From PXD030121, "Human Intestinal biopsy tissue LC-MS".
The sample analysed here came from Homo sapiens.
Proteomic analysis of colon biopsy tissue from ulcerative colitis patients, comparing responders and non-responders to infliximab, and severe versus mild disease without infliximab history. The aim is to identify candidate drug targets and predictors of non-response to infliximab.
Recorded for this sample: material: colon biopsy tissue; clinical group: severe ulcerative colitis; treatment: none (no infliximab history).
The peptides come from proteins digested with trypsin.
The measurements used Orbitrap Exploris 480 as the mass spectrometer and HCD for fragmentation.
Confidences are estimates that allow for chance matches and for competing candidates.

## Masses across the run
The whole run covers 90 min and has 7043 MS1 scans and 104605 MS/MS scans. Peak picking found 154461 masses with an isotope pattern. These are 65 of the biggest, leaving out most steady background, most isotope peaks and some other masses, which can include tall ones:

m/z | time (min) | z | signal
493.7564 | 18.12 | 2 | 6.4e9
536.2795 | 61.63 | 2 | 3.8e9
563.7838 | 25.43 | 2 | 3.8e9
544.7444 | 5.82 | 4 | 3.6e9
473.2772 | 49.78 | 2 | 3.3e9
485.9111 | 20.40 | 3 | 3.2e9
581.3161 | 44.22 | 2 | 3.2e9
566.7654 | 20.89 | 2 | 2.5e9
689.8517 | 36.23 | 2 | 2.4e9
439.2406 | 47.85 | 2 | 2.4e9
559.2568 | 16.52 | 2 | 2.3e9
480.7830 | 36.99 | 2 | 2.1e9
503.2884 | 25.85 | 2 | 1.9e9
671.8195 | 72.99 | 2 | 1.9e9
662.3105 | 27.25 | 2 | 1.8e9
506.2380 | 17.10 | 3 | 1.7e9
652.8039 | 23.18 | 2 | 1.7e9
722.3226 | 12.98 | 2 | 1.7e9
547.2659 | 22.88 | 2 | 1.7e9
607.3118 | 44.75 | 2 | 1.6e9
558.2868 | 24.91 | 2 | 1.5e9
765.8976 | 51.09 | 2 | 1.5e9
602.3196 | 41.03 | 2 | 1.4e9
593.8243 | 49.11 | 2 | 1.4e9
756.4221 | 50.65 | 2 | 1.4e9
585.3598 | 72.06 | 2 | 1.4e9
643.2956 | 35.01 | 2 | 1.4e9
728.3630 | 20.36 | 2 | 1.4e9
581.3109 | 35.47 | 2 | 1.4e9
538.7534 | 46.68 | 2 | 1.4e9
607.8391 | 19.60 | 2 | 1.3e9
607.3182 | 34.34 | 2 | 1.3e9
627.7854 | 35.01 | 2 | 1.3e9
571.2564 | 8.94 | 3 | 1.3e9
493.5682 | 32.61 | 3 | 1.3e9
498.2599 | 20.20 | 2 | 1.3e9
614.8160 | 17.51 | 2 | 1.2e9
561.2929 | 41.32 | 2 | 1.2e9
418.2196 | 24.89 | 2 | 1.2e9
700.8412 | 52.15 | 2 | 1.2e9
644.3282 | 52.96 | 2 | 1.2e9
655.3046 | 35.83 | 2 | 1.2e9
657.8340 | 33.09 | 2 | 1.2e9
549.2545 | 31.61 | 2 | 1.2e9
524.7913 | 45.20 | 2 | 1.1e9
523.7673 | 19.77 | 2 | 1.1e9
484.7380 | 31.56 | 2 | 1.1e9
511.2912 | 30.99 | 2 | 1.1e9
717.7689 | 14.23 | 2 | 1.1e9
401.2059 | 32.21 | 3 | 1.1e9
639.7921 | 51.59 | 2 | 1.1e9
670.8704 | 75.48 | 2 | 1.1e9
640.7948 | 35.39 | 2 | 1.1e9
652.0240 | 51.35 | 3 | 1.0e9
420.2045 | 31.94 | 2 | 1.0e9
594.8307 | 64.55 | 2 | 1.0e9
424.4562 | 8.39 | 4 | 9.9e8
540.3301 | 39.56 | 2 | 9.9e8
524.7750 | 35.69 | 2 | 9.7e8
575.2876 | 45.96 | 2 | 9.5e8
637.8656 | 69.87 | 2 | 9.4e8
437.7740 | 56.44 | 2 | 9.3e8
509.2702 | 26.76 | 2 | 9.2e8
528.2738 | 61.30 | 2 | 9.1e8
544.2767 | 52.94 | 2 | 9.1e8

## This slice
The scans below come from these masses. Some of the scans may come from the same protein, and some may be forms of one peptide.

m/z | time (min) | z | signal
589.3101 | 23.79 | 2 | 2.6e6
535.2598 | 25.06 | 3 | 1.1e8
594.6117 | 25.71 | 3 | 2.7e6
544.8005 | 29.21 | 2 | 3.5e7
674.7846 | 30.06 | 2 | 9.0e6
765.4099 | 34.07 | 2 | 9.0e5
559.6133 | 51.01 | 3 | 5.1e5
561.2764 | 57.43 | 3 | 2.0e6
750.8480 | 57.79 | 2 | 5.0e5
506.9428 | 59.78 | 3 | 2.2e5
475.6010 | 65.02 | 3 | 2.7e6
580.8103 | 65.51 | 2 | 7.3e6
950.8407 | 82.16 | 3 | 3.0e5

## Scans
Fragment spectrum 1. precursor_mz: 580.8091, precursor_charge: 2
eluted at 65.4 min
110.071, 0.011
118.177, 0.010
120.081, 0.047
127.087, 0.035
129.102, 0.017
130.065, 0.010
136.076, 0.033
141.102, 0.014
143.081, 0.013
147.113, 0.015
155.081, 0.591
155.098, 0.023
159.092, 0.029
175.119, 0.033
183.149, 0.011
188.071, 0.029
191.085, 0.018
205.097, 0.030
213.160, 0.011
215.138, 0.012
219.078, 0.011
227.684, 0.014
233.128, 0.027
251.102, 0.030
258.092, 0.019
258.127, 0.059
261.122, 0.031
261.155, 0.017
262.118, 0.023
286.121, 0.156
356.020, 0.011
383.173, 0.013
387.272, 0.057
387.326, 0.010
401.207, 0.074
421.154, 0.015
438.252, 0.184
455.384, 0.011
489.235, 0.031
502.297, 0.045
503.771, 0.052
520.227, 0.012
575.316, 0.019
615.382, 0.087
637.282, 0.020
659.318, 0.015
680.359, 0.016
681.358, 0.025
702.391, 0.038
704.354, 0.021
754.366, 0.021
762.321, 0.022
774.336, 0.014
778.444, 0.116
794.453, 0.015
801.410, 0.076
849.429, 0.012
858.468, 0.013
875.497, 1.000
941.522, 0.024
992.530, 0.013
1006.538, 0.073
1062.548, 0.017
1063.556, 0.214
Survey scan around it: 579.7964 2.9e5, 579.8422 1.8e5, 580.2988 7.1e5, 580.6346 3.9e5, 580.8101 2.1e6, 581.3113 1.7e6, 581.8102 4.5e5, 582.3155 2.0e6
Interpretation: PGMPYLDIVR (99%)
Source protein: Delta-aminolevulinic acid dehydratase (ALAD, P13716)
Assigned peaks: a2 = 127.087, imm Y = 136.076, b2 = 155.081, y1 = 175.119, internal-IV = 213.160, internal-PY-CO = 233.128, a3 = 258.127, internal-PY = 261.122, b3 = 286.121, b4 = 383.173, y3 = 387.272, y7²⁺ = 438.252, internal-PYLD = 489.235, y4 = 502.297, y8²⁺ = 503.771, y5 = 615.382, b6 = 659.318, y6 = 778.444, y7-NH3 = 858.468, y7 = 875.497, y8 = 1006.538, y9 = 1063.556

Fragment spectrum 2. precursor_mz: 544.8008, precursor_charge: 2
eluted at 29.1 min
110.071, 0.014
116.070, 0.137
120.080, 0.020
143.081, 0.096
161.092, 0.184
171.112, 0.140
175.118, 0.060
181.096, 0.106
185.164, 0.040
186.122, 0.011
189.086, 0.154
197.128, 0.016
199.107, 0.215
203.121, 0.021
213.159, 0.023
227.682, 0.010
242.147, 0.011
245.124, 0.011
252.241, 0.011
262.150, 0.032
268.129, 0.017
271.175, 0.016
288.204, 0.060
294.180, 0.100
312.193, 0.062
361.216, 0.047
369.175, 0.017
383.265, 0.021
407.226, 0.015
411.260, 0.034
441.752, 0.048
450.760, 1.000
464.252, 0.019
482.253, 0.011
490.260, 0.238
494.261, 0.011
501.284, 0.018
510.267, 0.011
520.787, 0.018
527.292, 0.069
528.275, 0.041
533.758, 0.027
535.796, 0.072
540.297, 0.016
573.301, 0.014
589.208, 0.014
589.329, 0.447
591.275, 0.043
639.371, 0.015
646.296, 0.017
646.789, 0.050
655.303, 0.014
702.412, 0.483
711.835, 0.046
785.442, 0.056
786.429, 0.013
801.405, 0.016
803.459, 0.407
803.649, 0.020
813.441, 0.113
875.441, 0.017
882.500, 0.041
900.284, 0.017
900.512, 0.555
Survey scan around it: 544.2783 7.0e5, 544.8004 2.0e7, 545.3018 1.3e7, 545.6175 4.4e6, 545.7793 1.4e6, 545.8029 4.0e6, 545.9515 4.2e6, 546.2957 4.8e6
Interpretation: no reliable match

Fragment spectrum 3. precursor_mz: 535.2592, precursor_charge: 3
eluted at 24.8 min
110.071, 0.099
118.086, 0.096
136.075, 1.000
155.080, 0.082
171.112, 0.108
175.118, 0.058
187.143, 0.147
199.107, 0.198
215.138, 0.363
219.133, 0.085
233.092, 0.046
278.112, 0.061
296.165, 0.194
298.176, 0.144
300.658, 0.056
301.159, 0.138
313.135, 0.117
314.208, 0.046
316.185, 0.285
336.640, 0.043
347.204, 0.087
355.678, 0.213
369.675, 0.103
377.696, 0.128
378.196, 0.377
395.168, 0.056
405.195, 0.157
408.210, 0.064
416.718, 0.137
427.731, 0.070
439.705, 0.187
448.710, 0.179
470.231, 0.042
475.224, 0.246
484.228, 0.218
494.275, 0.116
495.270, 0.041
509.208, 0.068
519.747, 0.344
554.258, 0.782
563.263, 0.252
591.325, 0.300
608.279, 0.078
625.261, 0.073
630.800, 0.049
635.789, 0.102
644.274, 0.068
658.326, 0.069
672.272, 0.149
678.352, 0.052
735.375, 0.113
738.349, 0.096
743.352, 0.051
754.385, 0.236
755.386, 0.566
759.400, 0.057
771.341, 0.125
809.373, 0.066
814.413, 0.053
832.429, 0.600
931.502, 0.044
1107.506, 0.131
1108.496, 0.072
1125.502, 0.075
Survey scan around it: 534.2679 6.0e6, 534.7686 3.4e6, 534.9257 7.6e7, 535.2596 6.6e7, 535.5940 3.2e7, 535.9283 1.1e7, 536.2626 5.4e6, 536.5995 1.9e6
Interpretation: RNHC(cam)GIASAASYPTV (99%)
Source protein: Procathepsin L (CTSL, P07711)
Assigned peaks: imm H = 110.071, y1 = 118.086, imm Y = 136.075, internal-GI = 171.112, internal-PT = 199.107, y2 = 219.133, y3-H2O = 298.176, b5²⁺ = 313.135, y3 = 316.185, b6²⁺ = 369.675, b7²⁺ = 405.195, b3 = 408.210, b8-H2O²⁺ = 439.705, b8²⁺ = 448.710, b9-H2O²⁺ = 475.224, b9²⁺ = 484.228, b10²⁺ = 519.747, b11-H2O²⁺ = 554.258, b11²⁺ = 563.263, b5 = 625.261, b12-H2O²⁺ = 635.789, b6 = 738.349, b11-H2O = 1107.506, b11-NH3 = 1108.496
Likely also present: YNEQHVPGSPFTAR, charge 3, m/z 534.93; its peaks: y1 = 175.118, b2 = 278.112, y3 = 347.204, y5 = 591.325, b5 = 672.272, y6 = 678.352, y7 = 735.375, b6 = 771.341, y8 = 832.429, y9 = 931.502

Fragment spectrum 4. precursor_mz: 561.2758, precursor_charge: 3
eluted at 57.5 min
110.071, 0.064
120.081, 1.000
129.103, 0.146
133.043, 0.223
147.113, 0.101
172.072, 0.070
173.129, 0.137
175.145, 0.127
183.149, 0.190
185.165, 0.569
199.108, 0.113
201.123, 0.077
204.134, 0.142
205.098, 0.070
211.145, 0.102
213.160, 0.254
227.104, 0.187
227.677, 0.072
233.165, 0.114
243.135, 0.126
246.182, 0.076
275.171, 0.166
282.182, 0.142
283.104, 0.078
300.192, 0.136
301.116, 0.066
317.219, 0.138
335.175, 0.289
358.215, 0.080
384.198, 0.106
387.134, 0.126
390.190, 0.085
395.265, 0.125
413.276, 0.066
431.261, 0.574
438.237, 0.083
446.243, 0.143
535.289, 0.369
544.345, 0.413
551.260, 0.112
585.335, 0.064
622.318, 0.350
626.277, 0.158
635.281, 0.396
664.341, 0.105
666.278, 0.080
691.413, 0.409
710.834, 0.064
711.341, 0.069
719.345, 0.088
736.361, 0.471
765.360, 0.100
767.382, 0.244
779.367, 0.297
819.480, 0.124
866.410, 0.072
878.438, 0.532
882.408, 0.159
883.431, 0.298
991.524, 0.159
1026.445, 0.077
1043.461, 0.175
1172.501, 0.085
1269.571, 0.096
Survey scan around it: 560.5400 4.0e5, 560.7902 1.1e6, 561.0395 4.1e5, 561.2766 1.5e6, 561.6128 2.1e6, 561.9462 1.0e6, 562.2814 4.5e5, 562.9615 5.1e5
Interpretation: IVSLPEC(cam)FNSPYGAK (99%)
Source protein: Omega-amidase NIT2 (NIT2, Q9NQR4)
Assigned peaks: imm F = 120.081, y1-H2O = 129.103, imm C(cam) = 133.043, y1 = 147.113, internal-LP-CO = 183.149, a2 = 185.165, internal-PE-CO = 199.108, y2-NH3 = 201.123, internal-LP = 211.145, b2 = 213.160, internal-PE = 227.104, y3 = 275.171, b3-H2O = 282.182, b3 = 300.192, internal-PEC(cam) = 387.134, b4-H2O = 395.265, b4 = 413.276, y4 = 438.237, y5 = 535.289, y6 = 622.318, y11-H2O²⁺ = 626.277, y11²⁺ = 635.281, y7 = 736.361, y8-NH3 = 866.410, y8 = 883.431, y9-NH3 = 1026.445, y9 = 1043.461, y10 = 1172.501, y11 = 1269.571

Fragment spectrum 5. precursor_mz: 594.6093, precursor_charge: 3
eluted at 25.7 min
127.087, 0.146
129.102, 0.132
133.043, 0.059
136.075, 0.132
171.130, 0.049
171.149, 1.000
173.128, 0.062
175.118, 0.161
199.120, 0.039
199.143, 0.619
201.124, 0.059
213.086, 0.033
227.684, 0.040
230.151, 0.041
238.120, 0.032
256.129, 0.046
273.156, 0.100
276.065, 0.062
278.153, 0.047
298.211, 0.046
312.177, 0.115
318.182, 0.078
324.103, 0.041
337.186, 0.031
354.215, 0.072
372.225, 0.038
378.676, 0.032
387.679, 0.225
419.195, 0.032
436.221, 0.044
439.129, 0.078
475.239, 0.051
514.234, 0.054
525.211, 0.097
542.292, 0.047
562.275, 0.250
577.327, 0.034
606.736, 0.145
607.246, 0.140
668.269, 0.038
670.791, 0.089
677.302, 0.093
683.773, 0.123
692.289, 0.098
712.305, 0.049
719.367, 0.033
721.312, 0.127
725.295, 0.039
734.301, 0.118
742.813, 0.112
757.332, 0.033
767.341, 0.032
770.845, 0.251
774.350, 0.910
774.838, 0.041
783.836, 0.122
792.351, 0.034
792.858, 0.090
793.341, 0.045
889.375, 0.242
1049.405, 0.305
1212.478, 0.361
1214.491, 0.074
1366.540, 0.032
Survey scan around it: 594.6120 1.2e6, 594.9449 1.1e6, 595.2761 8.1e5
Interpretation: VVVTK(carb)YC(cam)DPDSYHR (90%)
Source protein: Splicing factor U2AF 65 kDa subunit (U2AF2, P26368)
Assigned peaks: imm C(cam) = 133.043, imm Y = 136.075, a2 = 171.149, internal-VT-CO = 173.128, y1 = 175.118, b2 = 199.143, internal-VT = 201.124, internal-DP = 213.086, y3²⁺ = 238.120, internal-TK(carb) = 273.156, internal-C(cam)D = 276.065, b3 = 298.211, y2 = 312.177, internal-YC(cam) = 324.103, internal-VTK(carb)-H2O = 354.215, internal-VTK(carb) = 372.225, y6-H2O²⁺ = 378.676, y6²⁺ = 387.679, internal-YC(cam)D = 439.129, y3 = 475.239, y8²⁺ = 525.211, y4 = 562.275, y9²⁺ = 606.736, y5 = 677.302, y10-NH3²⁺ = 683.773, y10²⁺ = 692.289, y11-NH3²⁺ = 734.301, y11²⁺ = 742.813, y6-NH3 = 757.332, y6 = 774.350, y12-NH3²⁺ = 783.836, y12²⁺ = 792.351, y7 = 889.375, y8 = 1049.405, y9 = 1212.478, y10-NH3 = 1366.540

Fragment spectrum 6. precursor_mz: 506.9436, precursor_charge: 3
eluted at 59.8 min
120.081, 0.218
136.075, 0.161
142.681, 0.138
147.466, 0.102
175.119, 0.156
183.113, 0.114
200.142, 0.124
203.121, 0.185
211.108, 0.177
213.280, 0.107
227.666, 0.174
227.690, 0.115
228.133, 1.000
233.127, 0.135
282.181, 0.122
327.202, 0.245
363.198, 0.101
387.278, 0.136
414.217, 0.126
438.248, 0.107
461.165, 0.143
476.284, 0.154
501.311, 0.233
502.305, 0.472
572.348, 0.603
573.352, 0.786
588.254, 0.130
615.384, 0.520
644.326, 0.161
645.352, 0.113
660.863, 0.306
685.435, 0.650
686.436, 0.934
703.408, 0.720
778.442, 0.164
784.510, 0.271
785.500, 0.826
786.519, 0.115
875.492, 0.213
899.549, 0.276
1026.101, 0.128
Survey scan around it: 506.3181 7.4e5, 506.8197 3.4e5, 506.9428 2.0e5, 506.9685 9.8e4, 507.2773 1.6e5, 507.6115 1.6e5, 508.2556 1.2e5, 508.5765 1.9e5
Compared with scan 1, the neutral mass is about 358.21 Da heavier. Shared peaks include scan 1's y1, y3, y4, y5, y6, y7 and y7²⁺. Shifted by that mass: that scan's b3 to 644.326 (b6 here).
Interpretation: MVKPGMPYLDIVR (99%)
Source protein: Delta-aminolevulinic acid dehydratase (ALAD, P13716)
Assigned peaks: imm Y = 136.075, y1 = 175.119, a2 = 203.121, y3 = 387.278, y7²⁺ = 438.248, y4 = 502.305, y5 = 615.384, b6 = 644.326, y6 = 778.442, y7 = 875.492

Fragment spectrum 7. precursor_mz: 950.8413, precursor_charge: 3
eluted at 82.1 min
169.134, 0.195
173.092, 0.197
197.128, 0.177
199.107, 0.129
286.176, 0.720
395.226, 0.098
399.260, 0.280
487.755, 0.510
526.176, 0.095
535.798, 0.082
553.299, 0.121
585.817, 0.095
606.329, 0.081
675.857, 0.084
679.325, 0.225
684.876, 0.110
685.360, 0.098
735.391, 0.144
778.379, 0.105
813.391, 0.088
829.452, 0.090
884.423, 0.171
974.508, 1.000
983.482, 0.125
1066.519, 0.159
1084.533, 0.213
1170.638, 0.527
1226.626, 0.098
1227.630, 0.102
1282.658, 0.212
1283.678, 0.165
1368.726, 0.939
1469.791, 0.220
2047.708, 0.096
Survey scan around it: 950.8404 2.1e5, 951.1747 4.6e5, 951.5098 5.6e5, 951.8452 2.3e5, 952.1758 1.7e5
Interpretation: TALLPTMTPDGLAVTPTPVPVVGSQMTR (90%)
Source protein: Splicing factor U2AF 65 kDa subunit (U2AF2, P26368)
Assigned peaks: internal-PV-CO = 169.134, b2 = 173.092, internal-PV = 197.128, internal-PT = 199.107, b3 = 286.176, internal-PTPV = 395.226, b4 = 399.260, y9²⁺ = 487.755, internal-PDGLAV = 553.299, y11²⁺ = 585.817, y13-H2O²⁺ = 675.857, y6 = 679.325, y13²⁺ = 684.876, y14²⁺ = 735.391, y7 = 778.379, b8 = 829.452, y9 = 974.508, y11 = 1170.638, y24²⁺ = 1226.626, b13 = 1282.658, y13 = 1368.726, y14 = 1469.791

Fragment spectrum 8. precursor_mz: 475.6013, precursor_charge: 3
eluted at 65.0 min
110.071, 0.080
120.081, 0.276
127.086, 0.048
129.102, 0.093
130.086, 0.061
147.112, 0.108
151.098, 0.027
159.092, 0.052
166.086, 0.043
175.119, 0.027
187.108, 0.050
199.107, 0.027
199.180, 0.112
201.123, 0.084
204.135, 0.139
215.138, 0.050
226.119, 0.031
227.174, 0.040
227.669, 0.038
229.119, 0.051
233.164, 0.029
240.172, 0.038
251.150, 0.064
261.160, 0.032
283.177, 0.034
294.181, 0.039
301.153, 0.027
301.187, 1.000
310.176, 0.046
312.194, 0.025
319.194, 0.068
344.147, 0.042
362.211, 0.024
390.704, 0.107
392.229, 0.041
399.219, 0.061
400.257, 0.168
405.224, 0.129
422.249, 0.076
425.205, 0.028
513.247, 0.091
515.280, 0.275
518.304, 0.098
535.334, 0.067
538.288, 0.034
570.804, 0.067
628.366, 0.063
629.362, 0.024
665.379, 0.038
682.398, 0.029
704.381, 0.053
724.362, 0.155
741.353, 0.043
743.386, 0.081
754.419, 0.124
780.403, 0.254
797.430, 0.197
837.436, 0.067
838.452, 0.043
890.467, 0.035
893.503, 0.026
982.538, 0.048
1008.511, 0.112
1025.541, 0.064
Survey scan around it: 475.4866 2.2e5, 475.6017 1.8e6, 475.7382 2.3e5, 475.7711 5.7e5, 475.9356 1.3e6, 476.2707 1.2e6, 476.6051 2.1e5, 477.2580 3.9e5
Interpretation: K(carb)IHLFDIDVPGK (55%); (carb)-KIHLFDIDVPGK (35%)
The site of the modification is ambiguous.
Source protein: Omega-amidase NIT2 (NIT2, Q9NQR4)
Assigned peaks for the first candidate: imm H = 110.071, imm F = 120.081, y1-H2O = 129.102, y1-NH3 = 130.086, y1 = 147.112, y3²⁺ = 151.098, y2-NH3 = 187.108, internal-DI-CO = 201.123, y2 = 204.135, internal-DI = 229.119, internal-LF-CO = 233.164, internal-IH = 251.150, internal-LF = 261.160, y3-H2O = 283.177, y3 = 301.187, internal-DID = 344.147, b6-NH3²⁺ = 390.704, b6²⁺ = 399.219, y4 = 400.257, b3-NH3 = 405.224, b3 = 422.249, internal-HLFD = 513.247, y5 = 515.280, b4-NH3 = 518.304, b4 = 535.334, y10²⁺ = 570.804, y6 = 628.366, b5-NH3 = 665.379, b5 = 682.398, y7 = 743.386, b6-NH3 = 780.403, b6 = 797.430, y8 = 890.467, b7-NH3 = 893.503, b8-NH3 = 1008.511, b8 = 1025.541

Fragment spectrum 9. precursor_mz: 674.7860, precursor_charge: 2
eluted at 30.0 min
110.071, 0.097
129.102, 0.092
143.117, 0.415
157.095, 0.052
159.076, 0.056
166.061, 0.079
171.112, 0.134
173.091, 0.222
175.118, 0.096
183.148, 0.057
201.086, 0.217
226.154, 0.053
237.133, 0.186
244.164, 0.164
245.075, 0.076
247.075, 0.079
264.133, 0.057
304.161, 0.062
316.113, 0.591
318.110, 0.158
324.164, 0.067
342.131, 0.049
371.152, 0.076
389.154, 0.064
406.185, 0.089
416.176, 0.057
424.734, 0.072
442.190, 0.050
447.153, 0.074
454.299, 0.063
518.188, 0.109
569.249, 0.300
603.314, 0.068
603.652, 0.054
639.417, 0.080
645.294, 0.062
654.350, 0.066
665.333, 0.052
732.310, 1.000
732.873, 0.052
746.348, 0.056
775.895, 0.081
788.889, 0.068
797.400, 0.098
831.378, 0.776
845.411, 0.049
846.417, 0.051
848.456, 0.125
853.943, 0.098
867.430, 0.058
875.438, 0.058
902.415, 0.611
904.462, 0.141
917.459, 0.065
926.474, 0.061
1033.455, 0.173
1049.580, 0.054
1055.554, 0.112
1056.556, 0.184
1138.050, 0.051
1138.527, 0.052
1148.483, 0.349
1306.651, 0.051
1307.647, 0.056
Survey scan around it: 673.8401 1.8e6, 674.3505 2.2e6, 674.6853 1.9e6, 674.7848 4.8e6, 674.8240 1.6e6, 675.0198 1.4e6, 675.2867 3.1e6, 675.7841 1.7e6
Interpretation: AEDMAVYYC(cam)AR (99%)
Source protein: Immunoglobulin heavy variable 3-64 (IGHV3-64, A0A075B6Q5)
Assigned peaks: internal-AV-CO = 143.117, internal-AV = 171.112, a2 = 173.091, y1 = 175.118, b2 = 201.086, internal-ED = 245.075, internal-DM = 247.075, b3 = 316.113, internal-DMA = 318.110, y3-NH3 = 389.154, y3 = 406.185, b4 = 447.153, b5 = 518.188, y4 = 569.249, y5 = 732.310, y6 = 831.378, y7 = 902.415, y8 = 1033.455, y9 = 1148.483

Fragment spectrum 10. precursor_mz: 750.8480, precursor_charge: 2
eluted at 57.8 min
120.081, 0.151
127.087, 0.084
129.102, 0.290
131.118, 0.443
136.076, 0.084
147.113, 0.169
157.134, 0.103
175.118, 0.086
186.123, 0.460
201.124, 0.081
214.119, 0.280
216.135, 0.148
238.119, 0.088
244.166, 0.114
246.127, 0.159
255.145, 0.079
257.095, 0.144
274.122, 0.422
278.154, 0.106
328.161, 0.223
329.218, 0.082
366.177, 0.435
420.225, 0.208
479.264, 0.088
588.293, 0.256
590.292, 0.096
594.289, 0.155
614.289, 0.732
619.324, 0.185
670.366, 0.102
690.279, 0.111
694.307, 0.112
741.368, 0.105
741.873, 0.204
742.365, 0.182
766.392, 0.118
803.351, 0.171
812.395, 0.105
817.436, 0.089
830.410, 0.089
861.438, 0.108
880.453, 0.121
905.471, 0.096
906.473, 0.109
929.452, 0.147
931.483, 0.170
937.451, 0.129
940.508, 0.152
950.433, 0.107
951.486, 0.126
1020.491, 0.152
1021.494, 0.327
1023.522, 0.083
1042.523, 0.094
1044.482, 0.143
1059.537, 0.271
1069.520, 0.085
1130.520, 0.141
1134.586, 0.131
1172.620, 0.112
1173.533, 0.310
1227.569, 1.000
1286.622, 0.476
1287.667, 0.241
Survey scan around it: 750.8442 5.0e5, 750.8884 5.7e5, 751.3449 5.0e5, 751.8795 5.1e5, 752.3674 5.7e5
Interpretation: LC(cam)PGDQYEIFMK (99%)
Source protein: Rho family-interacting cell polarization regulator 2 (RIPOR2, Q9Y4F9)
Assigned peaks: imm F = 120.081, y1-H2O = 129.102, imm Y = 136.076, y1 = 147.113, a2 = 246.127, b2 = 274.122, y2 = 278.154, y10²⁺ = 614.289, y11²⁺ = 694.307, y6-H2O = 812.395, y6 = 830.410, y9 = 1130.520, y10 = 1227.569
Likely also present: NVNIQNFHISWK, charge 2, m/z 750.39; its peaks: b2 = 214.119, b3 = 328.161, y3 = 420.225, y5 = 670.366, y6 = 817.436, y7 = 931.483, y8 = 1059.537, y9 = 1172.620

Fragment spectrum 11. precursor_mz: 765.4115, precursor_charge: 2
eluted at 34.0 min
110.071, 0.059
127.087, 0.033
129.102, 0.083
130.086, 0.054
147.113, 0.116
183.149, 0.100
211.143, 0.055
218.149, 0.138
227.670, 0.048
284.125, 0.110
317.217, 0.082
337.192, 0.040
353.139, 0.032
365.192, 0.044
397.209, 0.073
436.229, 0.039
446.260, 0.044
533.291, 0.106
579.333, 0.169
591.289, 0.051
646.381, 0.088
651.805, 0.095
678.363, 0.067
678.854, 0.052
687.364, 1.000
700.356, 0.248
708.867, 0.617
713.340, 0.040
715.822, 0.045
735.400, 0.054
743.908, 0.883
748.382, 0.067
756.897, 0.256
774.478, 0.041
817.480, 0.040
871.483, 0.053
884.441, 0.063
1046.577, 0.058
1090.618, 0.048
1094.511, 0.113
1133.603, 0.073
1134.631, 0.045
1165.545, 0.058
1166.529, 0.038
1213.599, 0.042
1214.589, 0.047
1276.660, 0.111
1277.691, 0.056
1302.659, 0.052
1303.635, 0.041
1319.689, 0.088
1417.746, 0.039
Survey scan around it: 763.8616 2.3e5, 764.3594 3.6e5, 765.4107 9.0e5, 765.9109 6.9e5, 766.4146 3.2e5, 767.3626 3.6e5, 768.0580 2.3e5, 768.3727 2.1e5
Interpretation: IPGESTQK(carb)LSEVAK (85%)
Source protein: Omega-amidase NIT2 (NIT2, Q9NQR4)
Assigned peaks: y1-H2O = 129.102, y1-NH3 = 130.086, y1 = 147.113, a2 = 183.149, b2 = 211.143, y2 = 218.149, internal-PGE = 284.125, y3 = 317.217, b4 = 397.209, y4 = 446.260, y5 = 533.291, y6 = 646.381, y13-NH3²⁺ = 700.356, y13²⁺ = 708.867, b7 = 713.340, precursor-NH3²⁺ = 756.897, y7 = 817.480, b8 = 884.441, y9 = 1046.577, y10 = 1133.603, b11 = 1213.599, y12-NH3 = 1302.659, y12 = 1319.689

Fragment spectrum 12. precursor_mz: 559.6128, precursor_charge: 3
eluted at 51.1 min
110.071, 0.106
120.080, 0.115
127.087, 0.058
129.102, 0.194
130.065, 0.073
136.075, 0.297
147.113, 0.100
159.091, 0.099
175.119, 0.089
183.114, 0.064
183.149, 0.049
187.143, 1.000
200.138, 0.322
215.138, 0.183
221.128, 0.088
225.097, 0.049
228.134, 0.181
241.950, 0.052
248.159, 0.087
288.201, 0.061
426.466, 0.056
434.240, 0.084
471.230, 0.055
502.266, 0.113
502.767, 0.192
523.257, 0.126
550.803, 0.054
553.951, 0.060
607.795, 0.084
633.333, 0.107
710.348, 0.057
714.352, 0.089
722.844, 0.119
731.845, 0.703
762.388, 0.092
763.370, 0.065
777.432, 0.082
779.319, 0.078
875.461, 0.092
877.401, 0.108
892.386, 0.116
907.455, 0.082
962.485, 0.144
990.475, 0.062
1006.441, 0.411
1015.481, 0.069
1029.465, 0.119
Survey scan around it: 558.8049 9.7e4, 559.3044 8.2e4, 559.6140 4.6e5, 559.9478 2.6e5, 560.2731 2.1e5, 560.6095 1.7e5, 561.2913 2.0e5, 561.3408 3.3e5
Interpretation: TLTFDHSLEAQWTK (99%)
Source protein: Procathepsin L (CTSL, P07711)
Assigned peaks: imm H = 110.071, imm F = 120.080, y1-H2O = 129.102, y1 = 147.113, imm W = 159.091, a2 = 187.143, b2 = 215.138, internal-HS = 225.097, y2 = 248.159, y3 = 434.240, y10²⁺ = 607.795, y5 = 633.333, y12-H2O²⁺ = 722.844, y12²⁺ = 731.845, y6 = 762.388, y7 = 875.461, y8 = 962.485

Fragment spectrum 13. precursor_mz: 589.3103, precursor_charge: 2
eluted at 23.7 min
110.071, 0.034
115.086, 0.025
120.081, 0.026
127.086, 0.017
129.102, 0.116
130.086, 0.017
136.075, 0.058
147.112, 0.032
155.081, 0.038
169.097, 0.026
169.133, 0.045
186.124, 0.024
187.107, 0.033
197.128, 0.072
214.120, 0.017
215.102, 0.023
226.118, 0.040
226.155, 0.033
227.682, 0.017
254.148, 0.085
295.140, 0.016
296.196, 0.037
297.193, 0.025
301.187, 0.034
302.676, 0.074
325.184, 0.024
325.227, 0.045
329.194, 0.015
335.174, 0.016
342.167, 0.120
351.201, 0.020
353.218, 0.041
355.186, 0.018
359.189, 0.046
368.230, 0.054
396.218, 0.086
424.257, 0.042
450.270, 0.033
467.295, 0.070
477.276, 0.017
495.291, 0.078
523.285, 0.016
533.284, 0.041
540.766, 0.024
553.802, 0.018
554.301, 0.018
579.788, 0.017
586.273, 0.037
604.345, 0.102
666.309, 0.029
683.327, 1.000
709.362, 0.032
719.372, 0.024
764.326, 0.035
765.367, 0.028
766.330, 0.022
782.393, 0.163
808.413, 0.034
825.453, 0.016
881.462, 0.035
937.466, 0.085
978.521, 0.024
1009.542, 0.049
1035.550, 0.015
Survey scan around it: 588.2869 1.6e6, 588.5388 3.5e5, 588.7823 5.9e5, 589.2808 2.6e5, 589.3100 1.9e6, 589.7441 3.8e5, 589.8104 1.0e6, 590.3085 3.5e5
Interpretation: AAGPVVPPC(cam)PGR (99%)
Source protein: Alpha-2-HS-glycoprotein (AHSG, P02765)
Assigned peaks: a2 = 115.086, internal-GP-CO = 127.086, internal-GP = 155.081, internal-PV-CO = 169.133, internal-PV = 197.128, internal-AGP = 226.118, internal-GPV = 254.148, internal-PVV = 296.196, internal-AGPV = 325.184, y3 = 329.194, y6²⁺ = 342.167, internal-GPVV = 353.218, a5 = 368.230, b5 = 396.218, a6 = 467.295, b6-H2O = 477.276, b6 = 495.291, y11²⁺ = 553.802, y11²⁺ isotope = 554.301, y5 = 586.273, y6-NH3 = 666.309, y6 = 683.327, y7-NH3 = 765.367, y7 = 782.393, y8 = 881.462, y9 = 978.521, y10 = 1035.550

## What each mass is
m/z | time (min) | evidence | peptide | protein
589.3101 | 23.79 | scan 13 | AAGPVVPPC(cam)PGR | AHSG
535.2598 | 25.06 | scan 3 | RNHC(cam)GIASAASYPTV | CTSL
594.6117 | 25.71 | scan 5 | VVVTK(carb)YC(cam)DPDSYHR | U2AF2
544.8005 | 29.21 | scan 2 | unassigned | -
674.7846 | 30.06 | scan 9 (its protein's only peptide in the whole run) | AEDMAVYYC(cam)AR | IGHV3-64 (rests on one peptide)
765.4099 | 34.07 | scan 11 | IPGESTQK(carb)LSEVAK | NIT2
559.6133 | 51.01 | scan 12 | TLTFDHSLEAQWTK | CTSL
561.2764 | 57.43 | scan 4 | IVSLPEC(cam)FNSPYGAK | NIT2
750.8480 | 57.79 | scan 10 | LC(cam)PGDQYEIFMK | RIPOR2
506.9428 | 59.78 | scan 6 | MVKPGMPYLDIVR | ALAD
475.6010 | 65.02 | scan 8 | K(carb)IHLFDIDVPGK (site uncertain) | NIT2
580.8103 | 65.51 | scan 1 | PGMPYLDIVR | ALAD
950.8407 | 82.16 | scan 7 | TALLPTMTPDGLAVTPTPVPVVGSQMTR | U2AF2

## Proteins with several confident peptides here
- Scans 1 and 6: 2 peptides of Delta-aminolevulinic acid dehydratase (ALAD, P13716). These scans cover residues 250-262 of its 330 residues.
- Scans 3 and 12: 2 peptides of Procathepsin L (CTSL, P07711). These scans cover residues 18-31 and 319-333 of its 333 residues.
- Scans 4, 8 and 11: 3 peptides of Omega-amidase NIT2 (NIT2, Q9NQR4). These scans cover residues 38-52, 61-74 and 112-123 of its 276 residues.
- Scans 5 and 7: 2 peptides of Splicing factor U2AF 65 kDa subunit (U2AF2, P26368). These scans cover residues 119-146 and 458-471 of its 475 residues.